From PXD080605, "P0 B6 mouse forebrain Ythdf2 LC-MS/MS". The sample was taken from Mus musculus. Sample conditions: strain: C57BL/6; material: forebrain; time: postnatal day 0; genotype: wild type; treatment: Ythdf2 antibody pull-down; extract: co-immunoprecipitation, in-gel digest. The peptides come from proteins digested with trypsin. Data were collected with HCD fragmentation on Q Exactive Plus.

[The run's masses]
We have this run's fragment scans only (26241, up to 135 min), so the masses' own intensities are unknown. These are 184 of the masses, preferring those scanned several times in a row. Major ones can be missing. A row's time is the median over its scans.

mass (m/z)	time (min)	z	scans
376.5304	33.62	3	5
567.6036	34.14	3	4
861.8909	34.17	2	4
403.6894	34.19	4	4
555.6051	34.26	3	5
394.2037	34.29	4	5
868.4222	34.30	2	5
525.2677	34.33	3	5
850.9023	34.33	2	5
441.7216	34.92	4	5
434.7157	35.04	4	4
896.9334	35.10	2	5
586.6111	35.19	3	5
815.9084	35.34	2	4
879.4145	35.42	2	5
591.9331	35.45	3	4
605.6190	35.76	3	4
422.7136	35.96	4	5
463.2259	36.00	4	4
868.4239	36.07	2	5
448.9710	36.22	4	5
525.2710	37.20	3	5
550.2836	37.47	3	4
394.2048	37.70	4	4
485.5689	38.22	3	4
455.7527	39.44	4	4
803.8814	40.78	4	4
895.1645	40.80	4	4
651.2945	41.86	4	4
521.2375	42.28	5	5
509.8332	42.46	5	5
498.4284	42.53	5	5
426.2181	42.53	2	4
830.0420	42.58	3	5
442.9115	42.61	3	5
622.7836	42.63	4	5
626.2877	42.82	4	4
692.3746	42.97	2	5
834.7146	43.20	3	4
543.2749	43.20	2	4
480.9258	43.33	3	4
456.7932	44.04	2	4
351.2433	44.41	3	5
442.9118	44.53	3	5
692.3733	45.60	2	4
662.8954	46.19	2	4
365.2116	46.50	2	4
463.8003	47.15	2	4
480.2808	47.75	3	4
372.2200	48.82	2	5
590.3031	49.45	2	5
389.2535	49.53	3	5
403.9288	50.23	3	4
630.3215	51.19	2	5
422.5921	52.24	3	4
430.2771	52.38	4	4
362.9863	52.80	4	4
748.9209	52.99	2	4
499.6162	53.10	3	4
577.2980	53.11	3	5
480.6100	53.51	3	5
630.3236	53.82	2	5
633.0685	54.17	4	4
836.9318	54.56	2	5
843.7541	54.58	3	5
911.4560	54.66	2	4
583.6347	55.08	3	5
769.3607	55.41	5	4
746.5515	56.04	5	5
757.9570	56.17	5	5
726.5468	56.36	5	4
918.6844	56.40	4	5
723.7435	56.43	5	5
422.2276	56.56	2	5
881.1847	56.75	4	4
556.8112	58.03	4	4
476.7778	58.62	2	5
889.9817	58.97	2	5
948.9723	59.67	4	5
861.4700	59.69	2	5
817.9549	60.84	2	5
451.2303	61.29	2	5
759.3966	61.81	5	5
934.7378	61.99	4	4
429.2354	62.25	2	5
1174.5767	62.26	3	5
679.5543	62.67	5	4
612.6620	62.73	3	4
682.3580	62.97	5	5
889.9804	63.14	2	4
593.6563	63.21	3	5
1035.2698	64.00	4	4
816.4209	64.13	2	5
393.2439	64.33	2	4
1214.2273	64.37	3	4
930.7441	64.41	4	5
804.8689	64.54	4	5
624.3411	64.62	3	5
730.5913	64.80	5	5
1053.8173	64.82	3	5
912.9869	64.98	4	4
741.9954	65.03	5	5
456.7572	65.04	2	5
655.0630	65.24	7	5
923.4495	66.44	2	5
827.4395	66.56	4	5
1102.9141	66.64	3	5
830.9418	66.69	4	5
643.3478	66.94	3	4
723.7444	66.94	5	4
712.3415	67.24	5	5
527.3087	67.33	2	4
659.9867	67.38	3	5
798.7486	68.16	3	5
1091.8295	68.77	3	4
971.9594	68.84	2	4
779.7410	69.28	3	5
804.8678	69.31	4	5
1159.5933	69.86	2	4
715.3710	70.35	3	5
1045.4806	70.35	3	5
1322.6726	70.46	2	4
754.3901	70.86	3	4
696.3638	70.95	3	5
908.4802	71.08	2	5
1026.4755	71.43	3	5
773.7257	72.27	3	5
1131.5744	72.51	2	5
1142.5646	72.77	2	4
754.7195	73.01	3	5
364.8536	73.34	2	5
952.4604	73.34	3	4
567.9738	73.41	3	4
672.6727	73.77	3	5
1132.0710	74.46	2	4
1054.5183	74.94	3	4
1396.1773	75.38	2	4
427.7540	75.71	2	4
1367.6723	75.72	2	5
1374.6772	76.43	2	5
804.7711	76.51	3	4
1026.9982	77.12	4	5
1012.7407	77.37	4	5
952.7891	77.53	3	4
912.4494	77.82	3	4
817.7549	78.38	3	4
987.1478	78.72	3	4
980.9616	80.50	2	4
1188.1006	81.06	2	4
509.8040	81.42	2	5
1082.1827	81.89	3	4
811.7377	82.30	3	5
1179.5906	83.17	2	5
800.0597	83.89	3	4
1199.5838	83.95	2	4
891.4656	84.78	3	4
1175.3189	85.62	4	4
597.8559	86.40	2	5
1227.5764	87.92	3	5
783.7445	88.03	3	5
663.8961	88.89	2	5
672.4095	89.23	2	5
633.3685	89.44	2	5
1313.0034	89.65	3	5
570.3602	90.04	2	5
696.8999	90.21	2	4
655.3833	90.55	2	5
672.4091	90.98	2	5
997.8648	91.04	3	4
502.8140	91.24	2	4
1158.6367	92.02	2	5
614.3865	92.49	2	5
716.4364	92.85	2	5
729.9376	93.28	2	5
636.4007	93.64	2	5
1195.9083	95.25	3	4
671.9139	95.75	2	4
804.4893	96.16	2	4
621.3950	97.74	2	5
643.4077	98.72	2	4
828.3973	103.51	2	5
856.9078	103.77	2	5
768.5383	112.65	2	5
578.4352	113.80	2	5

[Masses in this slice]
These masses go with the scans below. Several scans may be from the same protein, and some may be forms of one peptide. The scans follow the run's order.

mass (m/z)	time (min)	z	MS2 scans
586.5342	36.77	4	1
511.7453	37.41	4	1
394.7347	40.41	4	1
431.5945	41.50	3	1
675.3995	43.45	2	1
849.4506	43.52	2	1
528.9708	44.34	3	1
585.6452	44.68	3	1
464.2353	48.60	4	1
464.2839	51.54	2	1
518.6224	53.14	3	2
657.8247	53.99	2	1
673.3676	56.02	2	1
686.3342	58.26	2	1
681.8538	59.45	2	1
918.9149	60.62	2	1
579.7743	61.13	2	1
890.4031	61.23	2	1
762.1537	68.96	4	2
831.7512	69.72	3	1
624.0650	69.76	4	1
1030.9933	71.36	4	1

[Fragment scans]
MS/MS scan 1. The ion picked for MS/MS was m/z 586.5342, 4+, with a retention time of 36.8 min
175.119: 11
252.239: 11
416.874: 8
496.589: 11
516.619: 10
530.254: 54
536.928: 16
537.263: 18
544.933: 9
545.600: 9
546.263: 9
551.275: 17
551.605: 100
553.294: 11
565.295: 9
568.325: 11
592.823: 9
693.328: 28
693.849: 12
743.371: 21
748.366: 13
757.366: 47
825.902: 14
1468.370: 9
What each peak is: 175.12: y1 +R | 530.25: y4 +PEE | 693.33: y5 +Y | 757.37: b15++ | 825.90: b16++ +H | 748.37: b15-H2O++
Peptide: EGERGVIADRGSGTQHYPEER - 0.60; or another sequence or form - 0.40

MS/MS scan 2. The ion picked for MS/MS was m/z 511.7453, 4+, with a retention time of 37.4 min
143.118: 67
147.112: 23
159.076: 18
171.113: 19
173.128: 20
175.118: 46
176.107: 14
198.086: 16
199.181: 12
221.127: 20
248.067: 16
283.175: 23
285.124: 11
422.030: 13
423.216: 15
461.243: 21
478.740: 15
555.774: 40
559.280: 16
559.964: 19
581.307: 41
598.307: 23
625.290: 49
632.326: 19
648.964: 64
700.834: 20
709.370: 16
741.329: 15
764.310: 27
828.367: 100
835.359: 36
What each peak is: 175.12: y1 +R | 581.31: y5 | 741.33: y6 +C[Carbamidomethyl] | 828.37: y7 +S | 478.74: y8++ +K | 555.77: y10++ +PG | 625.29: y16+++ | 648.96: y17+++ +A | 171.11: b2 +VA | 143.12: a2 | 283.18: internal PGK
Peptide: VAYERGEEPGKSC[Carbamidomethyl]GYSVR - 0.90

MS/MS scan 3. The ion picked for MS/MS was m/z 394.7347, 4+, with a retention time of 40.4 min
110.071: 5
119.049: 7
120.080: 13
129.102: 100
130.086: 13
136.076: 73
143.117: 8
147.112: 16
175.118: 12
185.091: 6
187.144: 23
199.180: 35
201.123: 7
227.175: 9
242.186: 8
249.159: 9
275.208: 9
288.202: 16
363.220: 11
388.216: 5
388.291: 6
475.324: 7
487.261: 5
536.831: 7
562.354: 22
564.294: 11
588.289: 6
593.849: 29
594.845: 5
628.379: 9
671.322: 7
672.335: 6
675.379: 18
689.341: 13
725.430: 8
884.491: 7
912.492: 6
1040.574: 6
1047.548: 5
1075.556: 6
What each peak is: 147.11: y1 +K | 275.21: y2 +K | 388.29: y3 +L | 475.32: y4 +S | 562.35: y5 +S | 536.83: y10++ | 593.85: y11++ +N | 675.38: y12++ +Y | 227.18: b2 +LL | 129.10: y1-H2O | 130.09: y1-NH3 | 199.18: a2 | 201.12: internal TV | 242.19: internal LK | 136.08: immonium Y
Peptide: LLYNRPGTVSSLKK - 0.99

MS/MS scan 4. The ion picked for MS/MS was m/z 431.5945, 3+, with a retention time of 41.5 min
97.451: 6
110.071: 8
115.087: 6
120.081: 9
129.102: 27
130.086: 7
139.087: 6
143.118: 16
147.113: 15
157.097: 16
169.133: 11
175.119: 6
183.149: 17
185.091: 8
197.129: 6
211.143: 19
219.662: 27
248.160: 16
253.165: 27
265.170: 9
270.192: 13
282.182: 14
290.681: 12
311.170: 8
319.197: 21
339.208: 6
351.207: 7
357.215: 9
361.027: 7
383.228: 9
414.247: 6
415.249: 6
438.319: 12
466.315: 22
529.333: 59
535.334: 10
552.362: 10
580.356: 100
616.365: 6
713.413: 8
What each peak is: 147.11: y1 +K | 248.16: y2 +T | 319.20: y3 +A | 529.33: y5 +PL | 265.17: y5++ | 616.37: y6 +S | 713.41: y7 +P | 357.22: y7++ | 270.19: b2 +LR | 466.32: b4 +PV | 580.36: b5 +N | 290.68: b5++ | 339.21: b6++ +P | 129.10: y1-H2O | 130.09: y1-NH3 | 253.17: b2-NH3 | 175.12: b3-H2O++ | 438.32: a4 | 552.36: a5 | 157.10: internal PS-CO | 169.13: internal PV-CO | 183.15: internal PL-CO | 185.09: internal PS | 197.13: internal PV | 211.14: internal PL | 282.18: internal PLA | 311.17: internal PVN | 383.23: internal PLAT
Peptide: LRPVNPSPLATK - 0.99

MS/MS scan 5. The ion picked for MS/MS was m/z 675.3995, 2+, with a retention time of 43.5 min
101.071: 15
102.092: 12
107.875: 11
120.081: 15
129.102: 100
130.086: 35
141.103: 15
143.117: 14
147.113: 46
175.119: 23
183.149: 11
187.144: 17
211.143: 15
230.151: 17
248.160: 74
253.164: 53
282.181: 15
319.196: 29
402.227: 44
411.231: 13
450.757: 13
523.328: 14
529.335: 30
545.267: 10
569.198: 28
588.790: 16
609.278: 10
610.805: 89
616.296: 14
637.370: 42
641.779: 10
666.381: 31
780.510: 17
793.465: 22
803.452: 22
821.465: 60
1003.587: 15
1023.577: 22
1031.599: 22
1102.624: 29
Compared with scan 4, the neutral mass is about 57.02 Da heavier. Shared peaks include scan 4's y1, y2, y3 and y5. Moved by the same mass: scan 4's b4 to 523.33, b5 to 637.37.
What each peak is: 147.11: y1 +K | 248.16: y2 +T | 319.20: y3 +A | 529.34: y5 +PL | 1023.58: y10 | 523.33: b4 | 637.37: b5 +N | 821.47: b7 +PS | 411.23: b7++ | 1031.60: b9 +PL | 1102.62: b10 +A | 129.10: y1-H2O | 130.09: y1-NH3 | 230.15: y2-H2O | 803.45: b7-H2O | 402.23: b7-H2O++ | 450.76: b8-H2O++ | 143.12: a1 | 793.47: a7 | 666.38: precursor-H2O++ | 183.15: internal PL-CO | 211.14: internal PL | 282.18: internal PLA
Peptide: [Carbamidomethyl]-LRPVNPSPLATK - 0.55; or another sequence or form - 0.45

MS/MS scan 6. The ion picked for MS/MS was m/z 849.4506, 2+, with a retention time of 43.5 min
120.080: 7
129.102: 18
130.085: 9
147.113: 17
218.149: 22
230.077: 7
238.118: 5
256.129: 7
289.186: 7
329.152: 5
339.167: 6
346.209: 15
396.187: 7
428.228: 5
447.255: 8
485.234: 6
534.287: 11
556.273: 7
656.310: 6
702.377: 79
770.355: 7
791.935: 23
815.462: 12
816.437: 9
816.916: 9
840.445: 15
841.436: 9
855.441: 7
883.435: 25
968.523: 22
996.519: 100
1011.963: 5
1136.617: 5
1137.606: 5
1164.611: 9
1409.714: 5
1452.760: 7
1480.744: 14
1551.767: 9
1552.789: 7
What each peak is: 147.11: y1 +K | 218.15: y2 +A | 289.19: y3 +A | 346.21: y4 +G | 447.26: y5 +T | 534.29: y6 +S | 702.38: y8 +PA | 815.46: y9 +I | 791.94: y17++ | 329.15: b3 +DGR | 656.31: b7 | 770.36: b8 +N | 883.44: b9 +I | 996.52: b10 +I | 1164.61: b12 +PA | 1409.71: b15 +STG | 1480.74: b16 +A | 1551.77: b17 +A | 129.10: y1-H2O | 130.09: y1-NH3 | 855.44: a9 | 968.52: a10 | 1136.62: a12 | 1452.76: a16 | 840.45: precursor-H2O++ | 238.12: internal PAS-H2O | 256.13: internal PAS | 485.23: internal PASTGA
Peptide: DGRGAAQNIIPASTGAAK - 0.99

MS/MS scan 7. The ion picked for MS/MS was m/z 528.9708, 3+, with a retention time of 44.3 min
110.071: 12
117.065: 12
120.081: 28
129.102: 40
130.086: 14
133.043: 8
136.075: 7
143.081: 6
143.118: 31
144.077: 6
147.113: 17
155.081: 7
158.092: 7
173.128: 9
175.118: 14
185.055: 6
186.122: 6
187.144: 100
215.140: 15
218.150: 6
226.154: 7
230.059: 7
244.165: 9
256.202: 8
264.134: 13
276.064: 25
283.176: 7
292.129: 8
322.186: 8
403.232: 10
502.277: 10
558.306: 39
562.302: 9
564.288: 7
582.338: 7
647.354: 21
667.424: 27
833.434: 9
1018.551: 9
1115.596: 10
What each peak is: 147.11: y1 +K | 218.15: y2 +A | 403.23: y4 +GQ | 833.43: y8 | 1018.55: y10 +GK | 1115.60: y11 +P | 558.31: y11++ | 215.14: b2 +TI | 129.10: y1-H2O | 130.09: y1-NH3 | 187.14: a2 | 283.18: internal PGK
Peptide: TIAALPGKESTLGQAK - 0.90

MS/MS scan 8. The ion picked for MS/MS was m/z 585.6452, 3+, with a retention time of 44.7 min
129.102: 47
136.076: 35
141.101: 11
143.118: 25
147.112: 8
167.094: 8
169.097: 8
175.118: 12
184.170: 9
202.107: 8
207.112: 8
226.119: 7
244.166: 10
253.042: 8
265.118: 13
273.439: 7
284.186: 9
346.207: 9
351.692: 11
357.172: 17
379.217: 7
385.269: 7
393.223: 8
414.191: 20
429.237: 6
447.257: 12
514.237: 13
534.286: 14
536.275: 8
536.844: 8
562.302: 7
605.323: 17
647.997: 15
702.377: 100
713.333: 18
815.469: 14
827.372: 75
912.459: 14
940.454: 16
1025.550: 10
Compared with scan 6, the neutral mass is about 57.03 Da heavier. Shared peaks include that scan's y1, y4, y5, y6, y8 and y9. Shifted by that mass: that scan's b7 to 713.33, b8 to 827.37, b9 to 940.45.
What each peak is: 147.11: y1 +K | 346.21: y4 +GAA | 447.26: y5 +T | 534.29: y6 +S | 605.32: y7 +A | 702.38: y8 +P | 351.69: y8++ | 815.47: y9 +I | 514.24: b5 | 713.33: b7 +AQ | 357.17: b7++ | 827.37: b8 +N | 414.19: b8++ | 940.45: b9 +I | 129.10: y1-H2O | 1025.55: y11-NH3 | 912.46: a9 | 141.10: internal PA-CO | 169.10: internal PA
Peptide: [Carbamidomethyl]-DGRGAAQNIIPASTGAAK - 0.50; or D[Carbamidomethyl]GRGAAQNIIPASTGAAK - 0.15; or another sequence or form - 0.35
The peaks do not settle the modification site.

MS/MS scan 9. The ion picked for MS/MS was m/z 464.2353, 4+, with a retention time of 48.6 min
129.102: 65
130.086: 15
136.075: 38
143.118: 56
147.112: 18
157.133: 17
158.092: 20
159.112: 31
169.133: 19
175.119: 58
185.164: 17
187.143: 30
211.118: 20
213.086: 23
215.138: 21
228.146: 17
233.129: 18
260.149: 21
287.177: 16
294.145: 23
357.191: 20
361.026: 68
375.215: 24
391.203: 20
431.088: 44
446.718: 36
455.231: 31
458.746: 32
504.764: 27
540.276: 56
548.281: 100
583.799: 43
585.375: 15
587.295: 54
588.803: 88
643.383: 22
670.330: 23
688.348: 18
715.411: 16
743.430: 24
What each peak is: 175.12: y1 +R | 391.20: y6++ | 455.23: y7++ +Q | 504.76: y8++ +V | 548.28: y9++ +S | 583.80: y10++ +A | 228.15: b2 +AR | 375.22: b3 +F | 587.30: b5 +PD | 688.35: b6 +T | 158.09: y1-NH3 | 446.72: y7-NH3++ | 211.12: b2-NH3 | 670.33: b6-H2O
Peptide: ARFPDTASVQSSFERR - 0.99

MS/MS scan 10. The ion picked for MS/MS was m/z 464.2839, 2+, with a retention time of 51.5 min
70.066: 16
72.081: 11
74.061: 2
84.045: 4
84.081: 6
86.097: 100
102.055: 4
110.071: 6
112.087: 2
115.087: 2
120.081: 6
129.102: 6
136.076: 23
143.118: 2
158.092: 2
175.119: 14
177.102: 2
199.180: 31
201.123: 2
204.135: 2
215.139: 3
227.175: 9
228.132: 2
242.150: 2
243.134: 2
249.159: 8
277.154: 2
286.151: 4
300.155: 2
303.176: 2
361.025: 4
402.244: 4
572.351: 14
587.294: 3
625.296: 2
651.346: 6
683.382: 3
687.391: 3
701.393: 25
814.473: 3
What each peak is: 175.12: y1 +R | 303.18: y2 +Q | 402.24: y3 +V | 572.35: y5 +GI | 701.39: y6 +E | 814.47: y7 +L | 227.18: b2 +LL | 158.09: y1-NH3 | 286.15: y2-NH3 | 683.38: y6-H2O | 199.18: a2 | 215.14: internal LE-CO | 228.13: internal VQ | 243.13: internal LE | 300.16: internal LEG | 72.08: immonium V | 84.05: immonium E-H2O | 86.10: immonium L/I | 102.06: immonium E | 112.09: immonium R-NH3
Peptide: LLEGIVQR - 0.99

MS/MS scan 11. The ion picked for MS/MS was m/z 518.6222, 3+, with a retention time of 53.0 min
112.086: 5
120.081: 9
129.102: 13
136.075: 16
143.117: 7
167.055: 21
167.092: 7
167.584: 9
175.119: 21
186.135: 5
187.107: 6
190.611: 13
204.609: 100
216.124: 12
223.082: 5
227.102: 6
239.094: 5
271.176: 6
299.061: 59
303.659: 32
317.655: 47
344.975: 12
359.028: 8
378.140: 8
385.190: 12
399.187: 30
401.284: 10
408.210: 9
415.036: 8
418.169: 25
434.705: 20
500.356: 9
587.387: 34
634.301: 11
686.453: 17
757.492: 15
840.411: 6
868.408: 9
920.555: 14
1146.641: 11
What each peak is: 757.49: y7 | 920.56: y8 +Y | 634.30: b5 | 129.10: y1-H2O | 136.08: immonium Y
Peptide: IIYEDYISILSPK - 0.60; or KIHQDM[Oxidation]IRDLLR - 0.05; or another sequence or form - 0.35
The fragments do not clearly separate these candidates.

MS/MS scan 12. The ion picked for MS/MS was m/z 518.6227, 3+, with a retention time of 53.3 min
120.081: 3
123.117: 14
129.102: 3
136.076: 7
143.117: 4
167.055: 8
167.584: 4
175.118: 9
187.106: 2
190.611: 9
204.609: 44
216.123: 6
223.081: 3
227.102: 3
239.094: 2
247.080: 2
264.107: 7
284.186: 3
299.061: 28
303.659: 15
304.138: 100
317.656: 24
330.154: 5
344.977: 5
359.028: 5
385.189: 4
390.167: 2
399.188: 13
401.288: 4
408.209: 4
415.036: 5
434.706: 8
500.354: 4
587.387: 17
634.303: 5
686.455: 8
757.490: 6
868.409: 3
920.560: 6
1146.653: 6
What each peak is: 757.49: y7 | 920.56: y8 +Y | 634.30: b5 | 129.10: y1-H2O | 136.08: immonium Y
Peptide: IIYEDYISILSPK - 0.60; or another sequence or form - 0.40

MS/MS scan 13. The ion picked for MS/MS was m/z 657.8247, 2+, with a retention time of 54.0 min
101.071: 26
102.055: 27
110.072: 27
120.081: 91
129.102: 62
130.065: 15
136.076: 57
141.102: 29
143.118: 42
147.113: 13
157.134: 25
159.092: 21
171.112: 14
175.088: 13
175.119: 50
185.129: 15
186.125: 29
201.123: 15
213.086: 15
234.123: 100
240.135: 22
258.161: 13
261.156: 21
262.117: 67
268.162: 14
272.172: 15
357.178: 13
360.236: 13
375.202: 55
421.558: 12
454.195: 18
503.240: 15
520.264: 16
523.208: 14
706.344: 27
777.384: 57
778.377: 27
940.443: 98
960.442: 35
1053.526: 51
What each peak is: 175.12: y1 +R | 360.24: y3 +GK | 520.26: y4 +C[Carbamidomethyl] | 706.34: y5 +W | 777.38: y6 +A | 940.44: y7 +Y | 1053.53: y8 +L | 262.12: b2 +NF | 375.20: b3 +L | 503.24: y4-NH3 | 234.12: a2 | 186.13: internal GK | 120.08: immonium F | 136.08: immonium Y | 159.09: immonium W
Peptide: NFLYAWC[Carbamidomethyl]GKR - 0.99

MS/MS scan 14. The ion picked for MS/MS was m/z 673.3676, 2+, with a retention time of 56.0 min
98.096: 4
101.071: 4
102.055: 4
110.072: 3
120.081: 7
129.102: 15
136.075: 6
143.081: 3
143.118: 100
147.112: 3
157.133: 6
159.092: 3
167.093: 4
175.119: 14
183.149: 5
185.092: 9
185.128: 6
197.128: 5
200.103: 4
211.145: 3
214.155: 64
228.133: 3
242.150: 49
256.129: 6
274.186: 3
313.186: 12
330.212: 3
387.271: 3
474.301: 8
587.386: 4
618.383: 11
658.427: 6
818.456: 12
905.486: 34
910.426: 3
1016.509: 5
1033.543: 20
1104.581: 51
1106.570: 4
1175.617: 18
What each peak is: 175.12: y1 +R | 274.19: y2 +V | 387.27: y3 +L | 474.30: y4 +S | 587.39: y5 +L | 658.43: y6 +A | 818.46: y7 +C[Carbamidomethyl] | 905.49: y8 +S | 1033.54: y9 +Q | 1104.58: y10 +A | 1175.62: y11 +A | 242.15: b2 +[Carbamidomethyl]-LA | 313.19: b3 +A | 1016.51: y9-NH3 | 143.12: a1 | 214.16: a2 | 143.08: internal AA | 157.13: internal AL-CO | 185.13: internal AL | 200.10: internal AQ | 101.07: immonium Q
Peptide: [Carbamidomethyl]-LAAQSC[Carbamidomethyl]ALSLVR - 0.80; or another sequence or form - 0.20

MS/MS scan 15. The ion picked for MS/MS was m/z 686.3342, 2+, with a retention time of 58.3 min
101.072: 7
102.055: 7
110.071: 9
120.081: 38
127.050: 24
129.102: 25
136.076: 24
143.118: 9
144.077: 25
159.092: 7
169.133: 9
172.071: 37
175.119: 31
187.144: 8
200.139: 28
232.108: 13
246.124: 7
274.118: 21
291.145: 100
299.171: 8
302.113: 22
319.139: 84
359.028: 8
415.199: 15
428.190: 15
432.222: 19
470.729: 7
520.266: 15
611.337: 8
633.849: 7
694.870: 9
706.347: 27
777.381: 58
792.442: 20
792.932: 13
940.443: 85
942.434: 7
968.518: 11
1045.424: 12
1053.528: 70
Compared with scan 13, the neutral mass is about 57.02 Da heavier. Shared peaks include that scan's y1, y4, y5, y6, y7 and y8. Moved by the same mass: that scan's b2 to 319.14, b3 to 432.22.
What each peak is: 175.12: y1 +R | 520.27: y4 +C[Carbamidomethyl]GK | 706.35: y5 +W | 777.38: y6 +A | 940.44: y7 +Y | 470.73: y7++ | 1053.53: y8 +L | 172.07: b1 +[Carbamidomethyl]-N | 319.14: b2 +F | 432.22: b3 +L | 302.11: b2-NH3 | 415.20: b3-NH3 | 144.08: a1 | 291.15: a2 | 120.08: immonium F | 136.08: immonium Y | 159.09: immonium W
Peptide: [Carbamidomethyl]-NFLYAWC[Carbamidomethyl]GKR - 0.75; or another sequence or form - 0.25

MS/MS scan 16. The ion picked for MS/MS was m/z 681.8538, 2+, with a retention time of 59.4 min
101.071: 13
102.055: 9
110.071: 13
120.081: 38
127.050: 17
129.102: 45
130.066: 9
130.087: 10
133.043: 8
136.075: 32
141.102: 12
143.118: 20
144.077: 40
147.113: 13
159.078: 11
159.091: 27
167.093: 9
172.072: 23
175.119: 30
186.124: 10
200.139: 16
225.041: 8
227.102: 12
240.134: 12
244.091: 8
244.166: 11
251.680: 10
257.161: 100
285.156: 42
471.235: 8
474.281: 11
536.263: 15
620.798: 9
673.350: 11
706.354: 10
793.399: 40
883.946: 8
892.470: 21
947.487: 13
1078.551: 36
What each peak is: 147.11: y1 +K | 536.26: y5 | 793.40: y8 +SGL | 892.47: y9 +V | 1078.55: y10 +W | 172.07: b1 +[Carbamidomethyl]-N | 285.16: b2 +I | 471.24: b3 +W | 129.10: y1-H2O | 130.09: y1-NH3 | 144.08: a1 | 257.16: a2 | 159.09: immonium W
Peptide: [Carbamidomethyl]-NIWVSGLSSNTK - 0.85; or another sequence or form - 0.15

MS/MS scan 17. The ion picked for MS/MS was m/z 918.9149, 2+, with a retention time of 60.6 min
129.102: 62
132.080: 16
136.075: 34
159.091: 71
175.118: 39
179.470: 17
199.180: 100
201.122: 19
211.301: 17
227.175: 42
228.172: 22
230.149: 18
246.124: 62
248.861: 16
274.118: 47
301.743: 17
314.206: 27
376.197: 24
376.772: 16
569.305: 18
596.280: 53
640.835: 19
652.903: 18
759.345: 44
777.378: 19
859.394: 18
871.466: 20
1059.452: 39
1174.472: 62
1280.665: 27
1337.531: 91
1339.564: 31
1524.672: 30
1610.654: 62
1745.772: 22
What each peak is: 175.12: y1 +R | 376.20: y3 +SN | 596.28: y5 +GY | 759.35: y6 +Y | 1059.45: y8 +NE[Carbamidomethyl] | 1174.47: y9 +D | 1337.53: y10 +Y | 1610.65: y12 +SW | 227.18: b2 +LI | 314.21: b3 +S | 199.18: a2 | 201.12: internal IS | 246.12: internal SW-CO | 274.12: internal SW | 136.08: immonium Y | 159.09: immonium W
Peptide: LISWYDNE[Carbamidomethyl]YGYSNR - 0.75; or another sequence or form - 0.25

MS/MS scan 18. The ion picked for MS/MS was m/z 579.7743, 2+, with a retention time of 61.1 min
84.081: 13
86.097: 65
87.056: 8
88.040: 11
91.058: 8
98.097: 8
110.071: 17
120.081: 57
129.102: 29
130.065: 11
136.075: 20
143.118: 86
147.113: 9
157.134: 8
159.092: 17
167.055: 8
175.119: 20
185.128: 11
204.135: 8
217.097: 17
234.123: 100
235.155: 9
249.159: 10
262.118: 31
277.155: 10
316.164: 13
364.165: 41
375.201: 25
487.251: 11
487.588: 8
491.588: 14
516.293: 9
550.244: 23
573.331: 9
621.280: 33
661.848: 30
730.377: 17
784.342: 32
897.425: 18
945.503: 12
Against scan 13, the neutral mass is about 156.10 Da lighter. The peaks in common include scan 13's b2 and b3. Shifted by that mass: scan 13's y3 to 204.14 (y2 here), y4 to 364.17 (y3 here), y5 to 550.24 (y4 here), y6 to 621.28 (y5 here), y7 to 784.34 (y6 here).
What each peak is: 147.11: y1 +K | 204.14: y2 +G | 364.17: y3 +C[Carbamidomethyl] | 550.24: y4 +W | 621.28: y5 +A | 784.34: y6 +Y | 897.43: y7 +L | 262.12: b2 +NF | 375.20: b3 +L | 129.10: y1-H2O | 87.06: a1 | 234.12: a2 | 249.16: internal LY-CO | 277.16: internal LY | 84.08: immonium K-NH3 | 86.10: immonium L/I | 120.08: immonium F | 136.08: immonium Y | 159.09: immonium W
Peptide: NFLYAWC[Carbamidomethyl]GK - 0.99

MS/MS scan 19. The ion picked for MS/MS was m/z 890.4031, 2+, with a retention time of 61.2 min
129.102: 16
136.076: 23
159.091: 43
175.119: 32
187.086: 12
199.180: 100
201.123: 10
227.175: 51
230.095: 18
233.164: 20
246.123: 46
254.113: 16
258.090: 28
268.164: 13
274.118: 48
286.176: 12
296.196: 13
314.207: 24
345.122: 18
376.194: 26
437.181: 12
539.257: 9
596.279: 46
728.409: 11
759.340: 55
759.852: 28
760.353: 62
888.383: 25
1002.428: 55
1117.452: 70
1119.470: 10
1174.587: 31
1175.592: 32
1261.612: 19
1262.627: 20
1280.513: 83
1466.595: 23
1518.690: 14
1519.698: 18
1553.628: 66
What each peak is: 175.12: y1 +R | 376.19: y3 +SN | 539.26: y4 +Y | 596.28: y5 +G | 759.34: y6 +Y | 888.38: y7 +E | 1002.43: y8 +N | 1117.45: y9 +D | 1280.51: y10 +Y | 1466.60: y11 +W | 1553.63: y12 +S | 227.18: b2 +LI | 314.21: b3 +S | 296.20: b3-H2O | 199.18: a2 | 201.12: internal IS | 246.12: internal SW-CO | 274.12: internal SW | 437.18: internal SWY | 136.08: immonium Y | 159.09: immonium W
Peptide: LISWYDNEYGYSNR - 0.99

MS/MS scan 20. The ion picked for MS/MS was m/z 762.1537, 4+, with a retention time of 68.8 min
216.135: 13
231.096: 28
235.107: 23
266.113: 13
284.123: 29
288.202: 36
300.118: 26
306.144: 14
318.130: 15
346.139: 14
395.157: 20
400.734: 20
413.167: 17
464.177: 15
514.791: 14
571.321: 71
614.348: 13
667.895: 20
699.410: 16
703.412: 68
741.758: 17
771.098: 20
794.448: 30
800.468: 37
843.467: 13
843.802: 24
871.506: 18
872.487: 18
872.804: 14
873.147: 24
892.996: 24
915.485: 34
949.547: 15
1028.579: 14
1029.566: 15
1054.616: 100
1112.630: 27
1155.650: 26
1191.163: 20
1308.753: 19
What each peak is: 288.20: y2 +IR | 571.32: y5 +GPE | 699.41: y6 +K | 800.47: y7 +T | 400.73: y7++ | 915.49: y8 +D | 1028.58: y9 +L | 514.79: y9++ | 893.00: y16++ | 949.55: y17++ +L | 1054.62: y19++ +PI | 703.41: y19+++ | 741.76: y20+++ +D | 1155.65: y21++ +S | 1191.16: y22++ +A | 794.45: y22+++ | 843.47: y23+++ +F | 872.49: y24+++ +S | 284.12: b3-H2O | 413.17: b4-H2O | 231.10: internal TE | 235.11: internal SF | 300.12: internal SDP | 306.14: internal SFA | 318.13: internal TES | 843.80: y23+++ M+1
Peptide: EATESFASDPILYRPVAVALDTKGPEIR - 0.99

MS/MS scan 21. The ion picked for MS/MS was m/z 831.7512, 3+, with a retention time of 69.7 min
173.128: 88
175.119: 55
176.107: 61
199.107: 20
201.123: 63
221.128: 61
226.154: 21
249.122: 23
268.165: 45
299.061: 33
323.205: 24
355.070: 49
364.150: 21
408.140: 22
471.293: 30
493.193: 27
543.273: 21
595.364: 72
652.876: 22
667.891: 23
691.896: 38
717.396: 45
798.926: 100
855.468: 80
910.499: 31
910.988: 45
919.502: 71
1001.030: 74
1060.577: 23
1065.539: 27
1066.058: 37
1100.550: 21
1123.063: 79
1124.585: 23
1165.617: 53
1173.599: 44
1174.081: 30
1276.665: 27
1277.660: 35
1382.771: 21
What each peak is: 175.12: y1 +R | 595.36: y11++ | 652.88: y12++ +D | 717.40: y13++ +E | 798.93: y14++ +Y | 855.47: y15++ +L | 919.50: y16++ +Q | 1001.03: y17++ +Y | 1123.06: y19++ +DE | 1173.60: y20++ +T | 249.12: b2 +FT | 364.15: b3 +D | 493.19: b4 +E | 910.50: y16-H2O++ | 910.99: y16-NH3++ | 221.13: a2 | 408.14: internal DEY
Peptide: FTDEYQLYEDIGKGAFSVVRR - 0.99

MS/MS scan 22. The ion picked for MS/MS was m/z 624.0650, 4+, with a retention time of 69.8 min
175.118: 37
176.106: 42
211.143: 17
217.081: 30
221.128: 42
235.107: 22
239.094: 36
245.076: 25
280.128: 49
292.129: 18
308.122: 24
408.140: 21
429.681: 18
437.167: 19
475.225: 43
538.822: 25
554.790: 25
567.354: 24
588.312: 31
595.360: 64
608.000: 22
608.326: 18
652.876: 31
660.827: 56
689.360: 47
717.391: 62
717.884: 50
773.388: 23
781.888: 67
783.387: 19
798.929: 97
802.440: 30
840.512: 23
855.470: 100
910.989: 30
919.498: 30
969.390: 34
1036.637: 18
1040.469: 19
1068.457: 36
Same neutral mass as scan 21, in a different charge state and at about the same time. Shared peaks include scan 21's y1, y11++, y12++, y13++, y14++, y15++ and y16++.
What each peak is: 175.12: y1 +R | 538.82: y10++ | 595.36: y11++ +I | 652.88: y12++ +D | 717.39: y13++ +E | 798.93: y14++ +Y | 855.47: y15++ +L | 919.50: y16++ +Q | 910.99: y16-NH3++ | 221.13: a2 | 408.14: internal DEY
Peptide: FTDEYQLYEDIGKGAFSVVRR - 0.90

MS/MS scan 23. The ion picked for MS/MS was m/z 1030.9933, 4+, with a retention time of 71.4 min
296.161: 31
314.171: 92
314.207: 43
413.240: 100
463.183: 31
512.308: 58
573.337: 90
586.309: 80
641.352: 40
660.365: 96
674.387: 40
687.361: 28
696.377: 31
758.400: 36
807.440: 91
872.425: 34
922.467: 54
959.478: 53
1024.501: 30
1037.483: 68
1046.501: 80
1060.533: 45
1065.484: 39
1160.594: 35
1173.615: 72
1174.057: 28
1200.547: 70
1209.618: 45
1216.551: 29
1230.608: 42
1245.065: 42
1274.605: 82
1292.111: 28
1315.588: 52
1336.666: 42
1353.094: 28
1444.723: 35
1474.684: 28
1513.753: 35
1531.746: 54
What each peak is: 573.34: y5 | 660.37: y6 +S | 807.44: y7 +F | 922.47: y8 +D | 1037.48: y9 +D | 1200.55: y10 +Y | 1315.59: y11 +D | 1216.55: y22++ | 1245.07: y23++ +G | 1474.68: y27++ | 674.39: b6 | 1060.53: b10 | 1173.62: b11 +I | 463.18: internal PSYD
Peptide: VKEFGISPSDIPFSQGGGSRPDLSPSYDYDDFSPSITR - 0.90

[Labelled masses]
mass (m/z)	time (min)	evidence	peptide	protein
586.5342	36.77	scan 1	EGERGVIADRGSGTQHYPEER (uncertain)	Sltm, if the peptide is right
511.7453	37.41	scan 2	VAYERGEEPGKSC[Carbamidomethyl]GYSVR	Dhx9
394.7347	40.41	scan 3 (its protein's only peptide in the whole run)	LLYNRPGTVSSLKK	Dek (rests on one peptide)
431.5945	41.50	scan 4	LRPVNPSPLATK	Fxr2
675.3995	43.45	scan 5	[Carbamidomethyl]-LRPVNPSPLATK (uncertain)	Fxr2, if the peptide is right
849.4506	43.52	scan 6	DGRGAAQNIIPASTGAAK	Gapdh
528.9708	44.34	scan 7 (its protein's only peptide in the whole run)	TIAALPGKESTLGQAK	Hdac6 (rests on one peptide)
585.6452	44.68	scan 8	[Carbamidomethyl]-DGRGAAQNIIPASTGAAK (uncertain)	Gapdh, if the peptide is right
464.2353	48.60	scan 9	ARFPDTASVQSSFERR	Sltm
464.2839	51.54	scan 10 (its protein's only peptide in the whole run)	LLEGIVQR	Trim67 (rests on one peptide)
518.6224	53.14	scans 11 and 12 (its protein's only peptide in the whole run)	IIYEDYISILSPK (uncertain)	Rgs20, if the peptide is right (rests on one peptide)
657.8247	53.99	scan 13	NFLYAWC[Carbamidomethyl]GKR	Dhx9
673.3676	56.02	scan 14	[Carbamidomethyl]-LAAQSC[Carbamidomethyl]ALSLVR (uncertain)	Dhx9, if the peptide is right
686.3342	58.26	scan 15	[Carbamidomethyl]-NFLYAWC[Carbamidomethyl]GKR (uncertain)	Dhx9, if the peptide is right
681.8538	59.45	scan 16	[Carbamidomethyl]-NIWVSGLSSNTK	Sltm
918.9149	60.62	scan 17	LISWYDNE[Carbamidomethyl]YGYSNR (uncertain)	Gapdh, if the peptide is right
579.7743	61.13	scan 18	NFLYAWC[Carbamidomethyl]GK	Dhx9
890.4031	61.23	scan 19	LISWYDNEYGYSNR	Gapdh
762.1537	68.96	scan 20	EATESFASDPILYRPVAVALDTKGPEIR	Pkm
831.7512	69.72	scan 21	FTDEYQLYEDIGKGAFSVVRR	Camk2b
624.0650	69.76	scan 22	FTDEYQLYEDIGKGAFSVVRR	Camk2b
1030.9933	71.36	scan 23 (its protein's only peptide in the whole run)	VKEFGISPSDIPFSQGGGSRPDLSPSYDYDDFSPSITR	Kif2a (rests on one peptide)

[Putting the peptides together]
- Scans 2, 13 and 18: 3 peptides of ATP-dependent RNA helicase A (Dhx9, O70133). These scans cover residues 6-15 and 459-476 of its 1380 residues. Scans 14 and 15 may belong here too.
- Scans 6 and 19: 2 peptides of Glyceraldehyde-3-phosphate dehydrogenase (Gapdh, P16858). These scans cover residues 196-213 and 308-321 of its 333 residues. Scans 8 and 17 may belong here too.
- Scans 9 and 16: 2 peptides of SAFB-like transcription modulator (Sltm, Q8CH25). These scans cover residues 385-396 and 775-790 of its 1031 residues. Scan 1 may belong here too.